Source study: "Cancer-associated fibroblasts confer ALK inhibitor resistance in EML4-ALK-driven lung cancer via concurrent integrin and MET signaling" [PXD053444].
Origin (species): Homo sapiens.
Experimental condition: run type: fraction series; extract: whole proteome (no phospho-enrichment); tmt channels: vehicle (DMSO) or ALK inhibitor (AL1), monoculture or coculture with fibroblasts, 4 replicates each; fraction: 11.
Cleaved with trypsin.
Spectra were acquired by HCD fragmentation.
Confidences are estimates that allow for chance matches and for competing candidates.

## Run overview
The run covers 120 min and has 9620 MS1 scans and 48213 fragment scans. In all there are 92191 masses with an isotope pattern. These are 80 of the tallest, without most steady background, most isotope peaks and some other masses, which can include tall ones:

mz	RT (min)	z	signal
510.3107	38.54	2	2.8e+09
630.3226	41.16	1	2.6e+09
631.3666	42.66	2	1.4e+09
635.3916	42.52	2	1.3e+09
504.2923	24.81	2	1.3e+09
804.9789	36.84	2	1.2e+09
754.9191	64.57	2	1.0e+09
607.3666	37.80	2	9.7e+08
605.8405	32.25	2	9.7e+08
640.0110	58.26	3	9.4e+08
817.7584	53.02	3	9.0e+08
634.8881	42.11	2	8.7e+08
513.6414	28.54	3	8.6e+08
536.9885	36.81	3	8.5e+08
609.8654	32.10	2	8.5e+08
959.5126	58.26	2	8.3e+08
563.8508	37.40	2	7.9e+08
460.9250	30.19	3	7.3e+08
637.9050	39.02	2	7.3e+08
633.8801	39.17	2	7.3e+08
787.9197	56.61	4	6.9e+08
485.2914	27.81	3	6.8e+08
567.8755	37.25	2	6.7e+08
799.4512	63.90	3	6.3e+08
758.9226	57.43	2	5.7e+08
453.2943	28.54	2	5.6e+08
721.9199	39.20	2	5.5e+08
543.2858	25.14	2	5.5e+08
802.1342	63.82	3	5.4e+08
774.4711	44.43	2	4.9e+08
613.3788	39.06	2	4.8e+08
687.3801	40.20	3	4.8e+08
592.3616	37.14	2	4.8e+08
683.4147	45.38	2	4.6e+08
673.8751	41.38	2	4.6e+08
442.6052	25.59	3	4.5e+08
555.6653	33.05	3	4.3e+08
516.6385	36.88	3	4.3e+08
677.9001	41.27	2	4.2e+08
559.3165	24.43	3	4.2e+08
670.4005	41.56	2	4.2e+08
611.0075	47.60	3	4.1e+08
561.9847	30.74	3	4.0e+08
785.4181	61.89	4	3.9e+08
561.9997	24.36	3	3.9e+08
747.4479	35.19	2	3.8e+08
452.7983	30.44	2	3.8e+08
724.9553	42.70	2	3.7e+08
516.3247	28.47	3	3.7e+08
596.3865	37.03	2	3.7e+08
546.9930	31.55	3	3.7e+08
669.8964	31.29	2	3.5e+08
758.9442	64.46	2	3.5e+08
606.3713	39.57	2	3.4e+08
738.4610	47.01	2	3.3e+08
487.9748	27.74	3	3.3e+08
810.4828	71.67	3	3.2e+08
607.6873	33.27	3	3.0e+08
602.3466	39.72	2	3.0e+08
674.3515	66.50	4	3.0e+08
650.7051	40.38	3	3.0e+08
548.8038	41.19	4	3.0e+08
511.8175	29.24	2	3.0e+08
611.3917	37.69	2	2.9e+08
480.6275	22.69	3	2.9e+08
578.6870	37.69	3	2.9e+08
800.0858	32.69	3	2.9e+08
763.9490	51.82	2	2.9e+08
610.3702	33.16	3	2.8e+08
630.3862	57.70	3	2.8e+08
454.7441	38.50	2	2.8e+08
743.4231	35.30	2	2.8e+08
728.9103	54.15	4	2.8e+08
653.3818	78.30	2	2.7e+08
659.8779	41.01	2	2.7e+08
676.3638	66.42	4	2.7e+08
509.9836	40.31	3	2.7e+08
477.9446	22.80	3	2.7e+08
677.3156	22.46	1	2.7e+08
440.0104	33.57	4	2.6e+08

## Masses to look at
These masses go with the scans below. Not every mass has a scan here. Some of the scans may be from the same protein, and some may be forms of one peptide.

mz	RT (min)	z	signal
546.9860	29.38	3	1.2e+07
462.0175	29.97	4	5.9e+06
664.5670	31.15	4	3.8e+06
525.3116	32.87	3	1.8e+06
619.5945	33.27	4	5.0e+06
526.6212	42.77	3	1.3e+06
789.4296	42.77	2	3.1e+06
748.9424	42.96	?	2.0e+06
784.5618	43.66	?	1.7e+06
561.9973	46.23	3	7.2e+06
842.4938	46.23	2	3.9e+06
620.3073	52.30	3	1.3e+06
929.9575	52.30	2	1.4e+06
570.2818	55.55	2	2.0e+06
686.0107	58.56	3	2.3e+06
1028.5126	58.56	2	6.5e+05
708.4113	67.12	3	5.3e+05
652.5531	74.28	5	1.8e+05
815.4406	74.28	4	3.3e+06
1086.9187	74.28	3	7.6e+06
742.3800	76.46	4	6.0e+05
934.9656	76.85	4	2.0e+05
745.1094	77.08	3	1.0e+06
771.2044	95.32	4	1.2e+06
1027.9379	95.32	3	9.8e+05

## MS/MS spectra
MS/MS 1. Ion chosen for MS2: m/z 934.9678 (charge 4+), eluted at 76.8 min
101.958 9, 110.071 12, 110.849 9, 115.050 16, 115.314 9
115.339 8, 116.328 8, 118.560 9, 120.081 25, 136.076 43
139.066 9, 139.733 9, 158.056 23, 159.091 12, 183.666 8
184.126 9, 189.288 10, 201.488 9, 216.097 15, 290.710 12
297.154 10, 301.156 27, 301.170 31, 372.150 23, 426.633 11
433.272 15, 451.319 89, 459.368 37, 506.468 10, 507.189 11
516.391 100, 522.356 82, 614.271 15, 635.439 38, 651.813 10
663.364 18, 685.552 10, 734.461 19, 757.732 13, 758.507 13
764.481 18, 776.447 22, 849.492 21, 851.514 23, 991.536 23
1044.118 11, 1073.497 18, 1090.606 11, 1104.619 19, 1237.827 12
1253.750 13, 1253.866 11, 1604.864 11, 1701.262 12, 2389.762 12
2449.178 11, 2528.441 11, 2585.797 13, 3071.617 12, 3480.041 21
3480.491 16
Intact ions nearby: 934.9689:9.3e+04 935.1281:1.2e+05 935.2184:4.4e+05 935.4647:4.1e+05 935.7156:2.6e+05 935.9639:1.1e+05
Call: [+304.2071]-QETLTNISAVNYDFDEEYFSNTSELAK[+304.2071] (90%)
Source protein: Death-associated protein kinase 3 (DAPK3, O43293)
Explained peaks:
y1	451.32
y2	522.36
y3	635.44
y4	764.48
y5	851.51
b1	433.27
b3	663.36
b4	776.45
b6	991.54
b7	1104.62
imm. F	120.08
imm. Y	136.08

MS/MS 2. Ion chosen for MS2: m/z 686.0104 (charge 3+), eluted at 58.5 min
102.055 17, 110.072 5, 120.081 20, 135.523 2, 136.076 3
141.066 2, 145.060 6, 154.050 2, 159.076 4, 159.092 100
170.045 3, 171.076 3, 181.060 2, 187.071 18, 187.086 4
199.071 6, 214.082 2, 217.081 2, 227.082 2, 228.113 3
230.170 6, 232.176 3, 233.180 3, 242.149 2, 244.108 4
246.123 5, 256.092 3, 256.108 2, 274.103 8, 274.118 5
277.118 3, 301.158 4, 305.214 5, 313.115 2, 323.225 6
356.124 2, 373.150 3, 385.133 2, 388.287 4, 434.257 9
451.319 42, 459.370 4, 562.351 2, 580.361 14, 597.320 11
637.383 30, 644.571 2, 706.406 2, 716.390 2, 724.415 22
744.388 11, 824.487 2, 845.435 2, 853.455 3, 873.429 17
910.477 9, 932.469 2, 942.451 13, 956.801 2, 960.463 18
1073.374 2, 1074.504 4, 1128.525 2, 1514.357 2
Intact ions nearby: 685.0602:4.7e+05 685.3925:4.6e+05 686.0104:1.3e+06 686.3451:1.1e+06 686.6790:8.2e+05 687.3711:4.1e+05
Call: [+304.2071]-EYFESWGESGEK[+304.2071] (99%)
Source protein: Lanosterol 14-alpha demethylase (CYP51A1, Q16850)
Explained peaks:
y1	451.32
y2	580.36
y3	637.38
y4	724.42
y5	853.46
y6	910.48
b1	434.26
b2	597.32
b3	744.39
b4	873.43
b5	960.46
y2-H2O	562.35
y4-H2O	706.41
b5-H2O	942.45
b6-H2O	1128.53
a3	716.39
a4	845.44
a5	932.47
int SG	145.06
int GE-CO	159.08
int GE	187.07
int ES-H2O	199.07
int ES	217.08
int WG	244.11
int SW-CO	246.12
int GES-H2O	256.09
int SW-H2O	256.11
int GES	274.10
int SW	274.12
int FE	277.12
int WGE	373.15
imm. E	102.06
imm. F	120.08
imm. Y	136.08
imm. W	159.09
tag ion	305.21

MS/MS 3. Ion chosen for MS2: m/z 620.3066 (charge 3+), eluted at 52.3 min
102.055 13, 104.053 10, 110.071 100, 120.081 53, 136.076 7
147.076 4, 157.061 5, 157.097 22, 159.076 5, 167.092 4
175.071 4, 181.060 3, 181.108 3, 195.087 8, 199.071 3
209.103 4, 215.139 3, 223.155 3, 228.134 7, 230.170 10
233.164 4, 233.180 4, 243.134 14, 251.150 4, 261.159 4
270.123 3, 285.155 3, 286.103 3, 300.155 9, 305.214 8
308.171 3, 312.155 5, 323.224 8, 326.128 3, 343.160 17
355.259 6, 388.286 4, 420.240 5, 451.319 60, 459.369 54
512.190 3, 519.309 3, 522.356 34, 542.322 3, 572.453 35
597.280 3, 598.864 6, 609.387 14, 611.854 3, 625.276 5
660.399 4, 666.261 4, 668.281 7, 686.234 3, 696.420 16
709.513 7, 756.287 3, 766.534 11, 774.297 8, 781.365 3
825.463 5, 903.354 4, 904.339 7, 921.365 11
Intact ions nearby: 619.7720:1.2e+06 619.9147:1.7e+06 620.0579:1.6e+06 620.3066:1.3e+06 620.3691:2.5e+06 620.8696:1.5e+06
Call: QWNNC[+57.0215]AFLESSAK[+304.2071] (99%)
Source protein: Ras-related protein Rap-1b (RAP1B, P61224) (or a close relative)
Explained peaks:
y1	451.32
y2	522.36
y3	609.39
y4	696.42
y5	825.46
b6	774.30
b7	921.37
b5-NH3	686.23
b6-H2O	756.29
b7-H2O	903.35
b7-NH3	904.34
imm. E	102.06
imm. F	120.08
tag ion	305.21

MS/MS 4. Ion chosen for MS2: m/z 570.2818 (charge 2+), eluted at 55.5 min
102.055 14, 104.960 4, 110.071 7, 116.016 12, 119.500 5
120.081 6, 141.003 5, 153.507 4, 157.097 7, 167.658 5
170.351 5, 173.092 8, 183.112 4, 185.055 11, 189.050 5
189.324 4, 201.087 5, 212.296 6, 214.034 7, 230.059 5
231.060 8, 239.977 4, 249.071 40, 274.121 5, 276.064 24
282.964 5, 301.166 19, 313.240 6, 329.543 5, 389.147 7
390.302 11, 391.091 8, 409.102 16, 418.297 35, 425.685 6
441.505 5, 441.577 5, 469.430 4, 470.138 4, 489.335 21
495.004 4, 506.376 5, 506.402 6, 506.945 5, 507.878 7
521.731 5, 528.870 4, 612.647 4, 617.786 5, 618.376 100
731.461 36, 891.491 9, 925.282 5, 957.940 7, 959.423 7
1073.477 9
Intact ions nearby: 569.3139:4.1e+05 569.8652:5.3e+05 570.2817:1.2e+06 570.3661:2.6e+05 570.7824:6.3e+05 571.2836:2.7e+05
Call: [+304.2071]-IAELC[+57.0215]DD (95%)
Source protein: Vinculin (VCL, P18206)
Explained peaks:
y2	249.07
y3	409.10
b1	418.30
b2	489.34
b3	618.38
b4	731.46
b5	891.49
y2-H2O	231.06
y3-H2O	391.09
a1	390.30
int AE-CO	173.09
int AE	201.09
int LC[+57.0215]	274.12
int C[+57.0215]D	276.06
int LC[+57.0215]D	389.15
imm. E	102.06

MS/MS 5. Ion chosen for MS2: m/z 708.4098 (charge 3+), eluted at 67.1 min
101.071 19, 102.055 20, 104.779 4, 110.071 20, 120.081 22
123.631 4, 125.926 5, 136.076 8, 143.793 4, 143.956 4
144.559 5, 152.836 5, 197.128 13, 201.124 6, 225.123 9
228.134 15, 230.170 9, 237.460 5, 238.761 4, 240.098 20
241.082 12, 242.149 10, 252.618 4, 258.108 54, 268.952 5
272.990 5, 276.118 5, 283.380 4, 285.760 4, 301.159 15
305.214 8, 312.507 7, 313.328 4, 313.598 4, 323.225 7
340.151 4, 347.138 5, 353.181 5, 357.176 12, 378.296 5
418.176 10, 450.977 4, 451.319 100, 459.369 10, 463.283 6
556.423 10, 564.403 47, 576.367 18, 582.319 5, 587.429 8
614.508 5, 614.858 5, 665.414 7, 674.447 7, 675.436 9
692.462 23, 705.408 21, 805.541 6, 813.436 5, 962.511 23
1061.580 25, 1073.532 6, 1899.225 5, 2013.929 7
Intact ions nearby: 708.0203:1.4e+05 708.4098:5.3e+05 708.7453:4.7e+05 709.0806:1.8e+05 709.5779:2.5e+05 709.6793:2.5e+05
Call: [+304.2071]-GTLEQEVQELQLK[+304.2071] (99%)
Source protein: A-kinase anchor protein 9 (AKAP9, Q99996)
Explained peaks:
y1	451.32
y2	564.40
y3	692.46
y4	805.54
b2	463.28
b3	576.37
b4	705.41
b6	962.51
b7	1061.58
y3-H2O	674.45
y3-NH3	675.44
int QEV	357.18
imm. Q	101.07
imm. E	102.06
tag ion	305.21

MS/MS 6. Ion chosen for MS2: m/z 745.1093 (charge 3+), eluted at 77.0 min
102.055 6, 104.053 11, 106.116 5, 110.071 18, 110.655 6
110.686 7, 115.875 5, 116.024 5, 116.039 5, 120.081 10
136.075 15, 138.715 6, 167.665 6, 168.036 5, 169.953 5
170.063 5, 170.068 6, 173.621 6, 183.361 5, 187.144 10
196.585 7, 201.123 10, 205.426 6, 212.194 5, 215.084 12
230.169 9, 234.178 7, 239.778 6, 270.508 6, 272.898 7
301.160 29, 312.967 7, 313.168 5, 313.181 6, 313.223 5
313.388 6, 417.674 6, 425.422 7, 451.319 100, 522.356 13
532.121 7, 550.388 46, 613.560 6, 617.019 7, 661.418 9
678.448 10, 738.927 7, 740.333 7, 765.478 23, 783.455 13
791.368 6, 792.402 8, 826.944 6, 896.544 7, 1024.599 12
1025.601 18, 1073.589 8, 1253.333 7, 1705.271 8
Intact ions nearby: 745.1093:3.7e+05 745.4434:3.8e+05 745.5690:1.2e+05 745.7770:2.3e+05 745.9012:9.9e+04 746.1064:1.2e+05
Call: [+304.2071]-YITTIAGVMTLSQVK[+304.2071] (99%)
Source protein: Tumor necrosis factor receptor superfamily member 6 (FAS, P25445)
Explained peaks:
y1	451.32
y2	550.39
y3	678.45
y4	765.48
b4	783.46
b5	896.54
b7	1024.60
y3-NH3	661.42
imm. M	104.05
imm. Y	136.08

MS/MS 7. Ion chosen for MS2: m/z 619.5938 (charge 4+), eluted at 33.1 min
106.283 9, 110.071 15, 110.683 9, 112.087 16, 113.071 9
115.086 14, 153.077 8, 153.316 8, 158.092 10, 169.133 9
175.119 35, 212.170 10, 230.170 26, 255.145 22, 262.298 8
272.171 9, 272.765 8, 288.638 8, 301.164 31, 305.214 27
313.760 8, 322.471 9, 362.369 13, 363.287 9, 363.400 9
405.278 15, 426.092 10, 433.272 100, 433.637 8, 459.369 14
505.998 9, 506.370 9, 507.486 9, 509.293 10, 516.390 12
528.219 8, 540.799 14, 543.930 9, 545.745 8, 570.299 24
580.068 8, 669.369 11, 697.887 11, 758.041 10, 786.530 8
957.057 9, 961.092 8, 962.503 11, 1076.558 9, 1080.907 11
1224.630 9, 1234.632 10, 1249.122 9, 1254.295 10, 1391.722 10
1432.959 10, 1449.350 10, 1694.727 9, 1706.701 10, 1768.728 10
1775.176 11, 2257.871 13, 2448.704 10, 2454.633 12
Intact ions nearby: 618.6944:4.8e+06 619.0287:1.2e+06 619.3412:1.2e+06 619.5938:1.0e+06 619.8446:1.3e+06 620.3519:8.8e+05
Call: [+304.2071]-QPPTAAGRPVDASPRVPGGSPR isolated at M+1 (90%)
Source protein: Cytoplasmic dynein 1 light intermediate chain 1 (DYNC1LI1, Q9Y6G9)
Explained peaks:
y1	175.12
y2	272.17
y6	570.30
y7	669.37
y11 2+	540.80
b1	433.27
b11 2+	697.89
y1-NH3	158.09
y2-NH3	255.15
a1	405.28
imm. R-NH3	112.09
tag ion	305.21

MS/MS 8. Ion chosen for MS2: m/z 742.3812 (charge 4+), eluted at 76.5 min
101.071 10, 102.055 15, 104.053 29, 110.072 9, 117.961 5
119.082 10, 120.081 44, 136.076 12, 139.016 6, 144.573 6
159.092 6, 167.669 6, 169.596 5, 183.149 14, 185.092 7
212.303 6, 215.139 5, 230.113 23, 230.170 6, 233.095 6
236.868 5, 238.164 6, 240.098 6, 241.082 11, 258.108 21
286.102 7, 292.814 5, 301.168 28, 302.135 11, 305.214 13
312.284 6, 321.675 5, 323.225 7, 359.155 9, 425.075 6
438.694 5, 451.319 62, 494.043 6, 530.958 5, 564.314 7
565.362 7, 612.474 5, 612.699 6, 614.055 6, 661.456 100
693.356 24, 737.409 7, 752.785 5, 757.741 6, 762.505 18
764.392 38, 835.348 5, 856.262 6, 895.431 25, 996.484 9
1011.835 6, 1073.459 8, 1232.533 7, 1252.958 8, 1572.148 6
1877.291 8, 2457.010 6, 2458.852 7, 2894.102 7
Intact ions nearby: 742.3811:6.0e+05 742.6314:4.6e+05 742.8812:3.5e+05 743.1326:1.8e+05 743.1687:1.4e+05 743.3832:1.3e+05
Call: [+304.2071]-MQEAMTQEVSDVFSDTTTPIK[+304.2071] (90%)
Source protein: Vinculin (VCL, P18206)
Explained peaks:
y1	451.32
y3	661.46
y4	762.51
b2	564.31
b3	693.36
b4	764.39
b5	895.43
b6	996.48
int TQ	230.11
int MT	233.10
int QE-H2O	240.10
int QE	258.11
int VSD	302.14
int TQE	359.16
imm. Q	101.07
imm. E	102.06
imm. M	104.05
imm. F	120.08
tag ion	305.21

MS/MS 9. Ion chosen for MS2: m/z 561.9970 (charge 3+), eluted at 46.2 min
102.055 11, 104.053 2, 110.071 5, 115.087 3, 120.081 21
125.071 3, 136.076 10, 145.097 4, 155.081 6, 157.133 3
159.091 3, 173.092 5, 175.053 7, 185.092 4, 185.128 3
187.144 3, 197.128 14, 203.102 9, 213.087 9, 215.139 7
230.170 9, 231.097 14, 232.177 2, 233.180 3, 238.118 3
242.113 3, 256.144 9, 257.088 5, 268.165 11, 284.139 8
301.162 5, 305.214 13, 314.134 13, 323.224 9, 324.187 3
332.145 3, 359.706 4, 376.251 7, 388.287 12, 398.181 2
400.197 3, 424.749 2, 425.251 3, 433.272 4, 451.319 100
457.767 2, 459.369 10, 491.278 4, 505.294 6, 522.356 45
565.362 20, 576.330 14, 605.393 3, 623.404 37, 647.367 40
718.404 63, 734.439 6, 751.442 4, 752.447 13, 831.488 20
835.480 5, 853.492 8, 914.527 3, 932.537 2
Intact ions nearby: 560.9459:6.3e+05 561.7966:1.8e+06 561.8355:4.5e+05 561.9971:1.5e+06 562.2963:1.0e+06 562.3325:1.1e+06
Call: [+304.2071]-AEAAALTETAK[+304.2071] (99%)
Source protein: ATP-binding cassette sub-family C member 4 (ABCC4, O15439)
Explained peaks:
y1	451.32
y2	522.36
y3	623.40
y4	752.45
y5	853.49
b1	376.25
b2	505.29
b3	576.33
b4	647.37
b5	718.40
b6	831.49
b7	932.54
y3-H2O	605.39
y4-H2O	734.44
y5-H2O	835.48
b7-H2O	914.53
int TA-CO	145.10
int TA-H2O	155.08
int AL-CO	157.13
int TA	173.09
int AL	185.13
int LT-CO	187.14
int LT-H2O	197.13
int TE-CO	203.10
int TE-H2O	213.09
int LT	215.14
int TE	231.10
int TET-H2O	314.13
int TET	332.15
imm. E	102.06
tag ion	305.21

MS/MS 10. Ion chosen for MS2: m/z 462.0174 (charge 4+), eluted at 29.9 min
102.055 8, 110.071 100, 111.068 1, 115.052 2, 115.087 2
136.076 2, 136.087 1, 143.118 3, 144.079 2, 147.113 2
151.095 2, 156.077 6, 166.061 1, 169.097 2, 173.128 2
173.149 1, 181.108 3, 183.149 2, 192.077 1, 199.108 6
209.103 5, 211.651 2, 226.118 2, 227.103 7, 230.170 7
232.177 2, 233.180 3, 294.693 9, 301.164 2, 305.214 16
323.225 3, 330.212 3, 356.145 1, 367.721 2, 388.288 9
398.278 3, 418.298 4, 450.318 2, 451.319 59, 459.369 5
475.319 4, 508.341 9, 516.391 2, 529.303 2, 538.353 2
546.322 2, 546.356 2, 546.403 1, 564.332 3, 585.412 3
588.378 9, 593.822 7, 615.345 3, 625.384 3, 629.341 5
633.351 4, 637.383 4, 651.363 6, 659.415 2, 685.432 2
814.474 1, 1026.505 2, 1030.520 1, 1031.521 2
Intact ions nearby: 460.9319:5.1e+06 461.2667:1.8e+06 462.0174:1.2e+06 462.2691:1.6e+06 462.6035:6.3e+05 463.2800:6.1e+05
Call: [+304.2071]-IGAREPEEAHK[+304.2071] (99%)
Source protein: Polynucleotide 5'-hydroxyl-kinase NOL9 (NOL9, Q5SY16)
Explained peaks:
y1	451.32
y2	588.38
y2 2+	294.69
y3	659.42
y3 2+	330.21
b1	418.30
b2	475.32
b3	546.36
b7 2+	529.30
b8 2+	593.82
b9 2+	629.34
b4-NH3	685.43
b5-NH3	814.47
int AH-CO	181.11
int EP-CO	199.11
int AH	209.10
int EP	227.10
int EPE	356.15
imm. E	102.06
imm. H	110.07
tag ion	305.21

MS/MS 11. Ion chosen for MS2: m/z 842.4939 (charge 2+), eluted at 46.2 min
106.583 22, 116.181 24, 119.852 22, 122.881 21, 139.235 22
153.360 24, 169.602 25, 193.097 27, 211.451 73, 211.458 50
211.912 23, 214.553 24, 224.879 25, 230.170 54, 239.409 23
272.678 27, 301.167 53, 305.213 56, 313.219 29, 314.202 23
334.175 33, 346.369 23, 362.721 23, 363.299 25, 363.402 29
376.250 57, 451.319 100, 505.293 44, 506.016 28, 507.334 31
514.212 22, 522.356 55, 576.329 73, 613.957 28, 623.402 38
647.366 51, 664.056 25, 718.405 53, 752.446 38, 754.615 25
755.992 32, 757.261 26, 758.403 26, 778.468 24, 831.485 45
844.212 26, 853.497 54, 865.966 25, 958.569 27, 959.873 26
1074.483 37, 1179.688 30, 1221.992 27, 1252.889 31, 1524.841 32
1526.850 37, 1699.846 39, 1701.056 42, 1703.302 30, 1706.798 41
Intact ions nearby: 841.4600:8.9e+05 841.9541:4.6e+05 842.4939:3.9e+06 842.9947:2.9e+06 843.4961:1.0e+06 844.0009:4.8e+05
The same neutral mass as scan 9, in a different charge state and at about the same time. Shared peaks include scan 9's b4, b5, b6, y1, y2, y3, y4 and y5.
Call: [+304.2071]-AEAAALTETAK[+304.2071] (99%)
Source protein: ATP-binding cassette sub-family C member 4 (ABCC4, O15439)
Explained peaks:
y1	451.32
y2	522.36
y3	623.40
y4	752.45
y5	853.50
y9	1179.69
b1	376.25
b2	505.29
b3	576.33
b4	647.37
b5	718.41
b6	831.49
tag ion	305.21

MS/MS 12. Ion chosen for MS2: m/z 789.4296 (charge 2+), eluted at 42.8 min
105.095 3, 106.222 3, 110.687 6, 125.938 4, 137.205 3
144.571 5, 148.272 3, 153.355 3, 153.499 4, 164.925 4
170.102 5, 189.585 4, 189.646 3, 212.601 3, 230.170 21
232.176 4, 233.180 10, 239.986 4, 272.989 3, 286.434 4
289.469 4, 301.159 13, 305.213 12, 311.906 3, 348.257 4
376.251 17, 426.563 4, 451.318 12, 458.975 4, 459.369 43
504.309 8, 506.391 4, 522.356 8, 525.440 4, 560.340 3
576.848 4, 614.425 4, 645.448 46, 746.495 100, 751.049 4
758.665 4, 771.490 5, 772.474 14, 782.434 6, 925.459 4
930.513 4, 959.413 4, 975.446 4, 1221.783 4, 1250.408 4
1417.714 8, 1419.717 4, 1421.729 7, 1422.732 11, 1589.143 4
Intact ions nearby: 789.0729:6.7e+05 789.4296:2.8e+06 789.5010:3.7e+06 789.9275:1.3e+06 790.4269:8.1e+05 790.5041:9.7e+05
Call: [+304.2071]-AQYEEMAK[+304.2071] (90%)
Source protein: Keratin, type II cytoskeletal 7 (KRT7, P08729) (or a close relative)
Explained peaks:
y1	451.32
y2	522.36
y4	782.43
b1	376.25
b2	504.31
b5	925.46
a1	348.26
tag ion	305.21

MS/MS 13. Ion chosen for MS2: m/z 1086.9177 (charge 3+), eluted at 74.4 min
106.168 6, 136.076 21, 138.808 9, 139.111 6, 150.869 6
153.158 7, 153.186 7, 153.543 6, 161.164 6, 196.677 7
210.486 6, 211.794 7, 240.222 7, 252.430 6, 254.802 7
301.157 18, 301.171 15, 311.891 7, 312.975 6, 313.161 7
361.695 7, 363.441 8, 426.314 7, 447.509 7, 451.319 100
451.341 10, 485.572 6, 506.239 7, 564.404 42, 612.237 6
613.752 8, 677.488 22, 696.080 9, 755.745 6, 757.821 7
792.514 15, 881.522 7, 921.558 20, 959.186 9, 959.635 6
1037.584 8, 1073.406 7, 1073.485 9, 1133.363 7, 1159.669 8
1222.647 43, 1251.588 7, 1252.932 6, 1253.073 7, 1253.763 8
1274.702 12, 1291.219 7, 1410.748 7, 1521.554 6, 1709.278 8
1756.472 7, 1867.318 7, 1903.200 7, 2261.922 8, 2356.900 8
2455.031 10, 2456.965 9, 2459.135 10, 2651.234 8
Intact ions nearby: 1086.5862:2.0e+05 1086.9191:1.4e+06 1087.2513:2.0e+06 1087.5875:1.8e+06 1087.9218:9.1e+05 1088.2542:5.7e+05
Call: [+304.2071]-RAEISNAIDQYVTGTIGEDEDLIK[+304.2071] (90%)
Source protein: Bifunctional purine biosynthesis protein ATIC (ATIC, P31939)
Explained peaks:
y1	451.32
y2	564.40
y3	677.49
y4	792.51
y5	921.56
y8	1222.65
b8	1159.67
b9	1274.70
imm. Y	136.08

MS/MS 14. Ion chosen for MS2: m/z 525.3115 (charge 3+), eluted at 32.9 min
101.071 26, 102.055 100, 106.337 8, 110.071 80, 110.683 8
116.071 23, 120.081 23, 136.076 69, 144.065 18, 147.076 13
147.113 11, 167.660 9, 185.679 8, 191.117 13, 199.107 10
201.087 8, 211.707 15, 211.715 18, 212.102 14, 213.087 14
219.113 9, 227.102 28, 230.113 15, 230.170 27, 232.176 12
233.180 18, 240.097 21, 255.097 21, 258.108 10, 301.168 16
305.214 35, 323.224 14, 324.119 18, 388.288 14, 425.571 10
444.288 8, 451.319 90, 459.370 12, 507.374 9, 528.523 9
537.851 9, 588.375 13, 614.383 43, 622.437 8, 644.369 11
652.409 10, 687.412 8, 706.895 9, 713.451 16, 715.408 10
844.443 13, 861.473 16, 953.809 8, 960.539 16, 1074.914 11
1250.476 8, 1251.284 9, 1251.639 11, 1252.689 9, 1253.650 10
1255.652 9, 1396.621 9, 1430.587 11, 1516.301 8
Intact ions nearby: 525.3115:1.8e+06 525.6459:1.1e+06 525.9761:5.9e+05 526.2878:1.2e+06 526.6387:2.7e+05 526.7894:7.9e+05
Call: [+304.2071]-RAEAEVYK[+304.2071] (90%)
Source protein: A-kinase anchor protein 9 (AKAP9, Q99996)
Explained peaks:
y1	451.32
y2	614.38
y3	713.45
b5	861.47
b6	960.54
b3-NH3	644.37
b4-NH3	715.41
b5-NH3	844.44
imm. E	102.06
imm. Y	136.08
tag ion	305.21

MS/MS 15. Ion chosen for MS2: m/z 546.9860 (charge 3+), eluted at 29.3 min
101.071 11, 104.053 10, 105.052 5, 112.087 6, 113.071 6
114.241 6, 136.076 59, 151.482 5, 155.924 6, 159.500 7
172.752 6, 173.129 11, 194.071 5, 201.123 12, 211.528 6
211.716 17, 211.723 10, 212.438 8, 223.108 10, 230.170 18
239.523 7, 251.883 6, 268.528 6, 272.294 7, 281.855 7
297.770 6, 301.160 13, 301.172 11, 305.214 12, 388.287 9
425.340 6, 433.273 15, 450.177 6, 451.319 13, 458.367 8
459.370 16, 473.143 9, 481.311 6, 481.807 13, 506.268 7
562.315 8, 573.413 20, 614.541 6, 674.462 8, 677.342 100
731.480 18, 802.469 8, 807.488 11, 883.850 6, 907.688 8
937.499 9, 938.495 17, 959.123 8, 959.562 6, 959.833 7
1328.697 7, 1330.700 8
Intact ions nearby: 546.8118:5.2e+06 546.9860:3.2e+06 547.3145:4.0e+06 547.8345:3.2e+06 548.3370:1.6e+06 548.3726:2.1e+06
Call: [+304.2071]-QEDLRNQK[+304.2071] (50%)
Source protein: Protein phosphatase 1 regulatory subunit 12C (PPP1R12C, Q9BZL4), if the peptide is right
Explained peaks:
y1	451.32
y5 2+	481.81
b1	433.27
b2	562.32
b3	677.34
imm. Q	101.07
imm. R-NH3	112.09
tag ion	305.21

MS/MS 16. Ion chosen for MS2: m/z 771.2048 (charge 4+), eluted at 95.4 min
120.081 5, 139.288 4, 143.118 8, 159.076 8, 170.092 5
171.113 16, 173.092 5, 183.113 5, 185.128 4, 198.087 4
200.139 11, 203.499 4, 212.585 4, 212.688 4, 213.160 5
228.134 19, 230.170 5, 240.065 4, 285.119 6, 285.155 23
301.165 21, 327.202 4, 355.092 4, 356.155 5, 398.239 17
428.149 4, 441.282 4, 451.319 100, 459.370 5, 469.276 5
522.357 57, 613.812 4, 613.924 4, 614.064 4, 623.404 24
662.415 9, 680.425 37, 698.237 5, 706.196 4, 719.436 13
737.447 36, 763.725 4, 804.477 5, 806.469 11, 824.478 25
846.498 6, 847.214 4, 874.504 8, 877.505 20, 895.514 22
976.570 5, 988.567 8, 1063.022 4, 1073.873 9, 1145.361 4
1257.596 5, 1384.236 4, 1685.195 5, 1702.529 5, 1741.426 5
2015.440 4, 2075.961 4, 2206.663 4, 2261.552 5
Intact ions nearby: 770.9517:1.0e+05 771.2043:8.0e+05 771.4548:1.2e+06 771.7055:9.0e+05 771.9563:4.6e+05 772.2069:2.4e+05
Call: [+304.2071]-TGLVEFARNLTALGLNLVASGGTAK[+304.2071] (90%)
Source protein: Bifunctional purine biosynthesis protein ATIC (ATIC, P31939)
Explained peaks:
y1	451.32
y2	522.36
y3	623.40
y4	680.43
y5	737.45
y6	824.48
y7	895.51
b5	804.48
b14 2+	874.50
y4-H2O	662.42
y5-H2O	719.44
y6-H2O	806.47
y7-H2O	877.51
y8-H2O	976.57
int GL-CO	143.12
int AS	159.08
int GL	171.11
int TA	173.09
int AL	185.13
int NL-CO	200.14
int LV	213.16
int NL	228.13
int GLN	285.16
int NLV	327.20
int LGLN	398.24
imm. F	120.08

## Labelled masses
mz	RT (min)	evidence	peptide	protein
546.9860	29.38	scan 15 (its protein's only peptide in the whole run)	[+304.2071]-QEDLRNQK[+304.2071] (only a guess)	PPP1R12C, if the peptide is right (rests on one peptide)
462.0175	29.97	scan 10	[+304.2071]-IGAREPEEAHK[+304.2071]	NOL9
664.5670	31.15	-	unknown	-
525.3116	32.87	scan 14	[+304.2071]-RAEAEVYK[+304.2071]	AKAP9
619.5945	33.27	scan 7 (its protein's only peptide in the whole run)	[+304.2071]-QPPTAAGRPVDASPRVPGGSPR isolated at M+1	DYNC1LI1 (rests on one peptide)
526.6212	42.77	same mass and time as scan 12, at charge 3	[+304.2071]-AQYEEMAK[+304.2071]	KRT7 (or a close relative)
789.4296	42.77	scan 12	[+304.2071]-AQYEEMAK[+304.2071]	KRT7 (or a close relative)
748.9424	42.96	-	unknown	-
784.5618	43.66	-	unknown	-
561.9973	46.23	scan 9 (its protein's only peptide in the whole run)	[+304.2071]-AEAAALTETAK[+304.2071]	ABCC4 (rests on one peptide)
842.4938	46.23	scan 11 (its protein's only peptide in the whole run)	[+304.2071]-AEAAALTETAK[+304.2071]	ABCC4 (rests on one peptide)
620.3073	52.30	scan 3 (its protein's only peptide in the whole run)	QWNNC[+57.0215]AFLESSAK[+304.2071]	RAP1B (or a close relative) (rests on one peptide)
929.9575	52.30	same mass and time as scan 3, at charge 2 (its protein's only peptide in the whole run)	QWNNC[+57.0215]AFLESSAK[+304.2071]	RAP1B (or a close relative) (rests on one peptide)
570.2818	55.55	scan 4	[+304.2071]-IAELC[+57.0215]DD	VCL
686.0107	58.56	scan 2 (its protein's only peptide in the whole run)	[+304.2071]-EYFESWGESGEK[+304.2071]	CYP51A1 (rests on one peptide)
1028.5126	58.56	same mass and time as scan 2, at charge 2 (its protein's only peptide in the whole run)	[+304.2071]-EYFESWGESGEK[+304.2071]	CYP51A1 (rests on one peptide)
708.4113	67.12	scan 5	[+304.2071]-GTLEQEVQELQLK[+304.2071]	AKAP9
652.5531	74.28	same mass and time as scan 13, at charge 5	[+304.2071]-RAEISNAIDQYVTGTIGEDEDLIK[+304.2071]	ATIC
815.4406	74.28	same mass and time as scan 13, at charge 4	[+304.2071]-RAEISNAIDQYVTGTIGEDEDLIK[+304.2071]	ATIC
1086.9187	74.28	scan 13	[+304.2071]-RAEISNAIDQYVTGTIGEDEDLIK[+304.2071]	ATIC
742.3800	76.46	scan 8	[+304.2071]-MQEAMTQEVSDVFSDTTTPIK[+304.2071]	VCL
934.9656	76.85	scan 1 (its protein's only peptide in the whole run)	[+304.2071]-QETLTNISAVNYDFDEEYFSNTSELAK[+304.2071]	DAPK3 (rests on one peptide)
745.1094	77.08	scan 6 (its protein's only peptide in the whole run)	[+304.2071]-YITTIAGVMTLSQVK[+304.2071]	FAS (rests on one peptide)
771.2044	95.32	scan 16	[+304.2071]-TGLVEFARNLTALGLNLVASGGTAK[+304.2071]	ATIC
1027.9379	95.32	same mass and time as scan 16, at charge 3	[+304.2071]-TGLVEFARNLTALGLNLVASGGTAK[+304.2071]	ATIC

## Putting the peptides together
- Scans 4 and 8: 2 peptides of Vinculin (VCL, P18206). These scans cover residues 418-424 and 587-607 of its 1134 residues.
- Scans 5 and 14: 2 peptides of A-kinase anchor protein 9 (AKAP9, Q99996). These scans cover residues 739-751 and 3668-3675 of its 3907 residues.
- Scans 13 and 16: 2 peptides of Bifunctional purine biosynthesis protein ATIC (ATIC, P31939). These scans cover residues 15-39 and 484-507 of its 592 residues.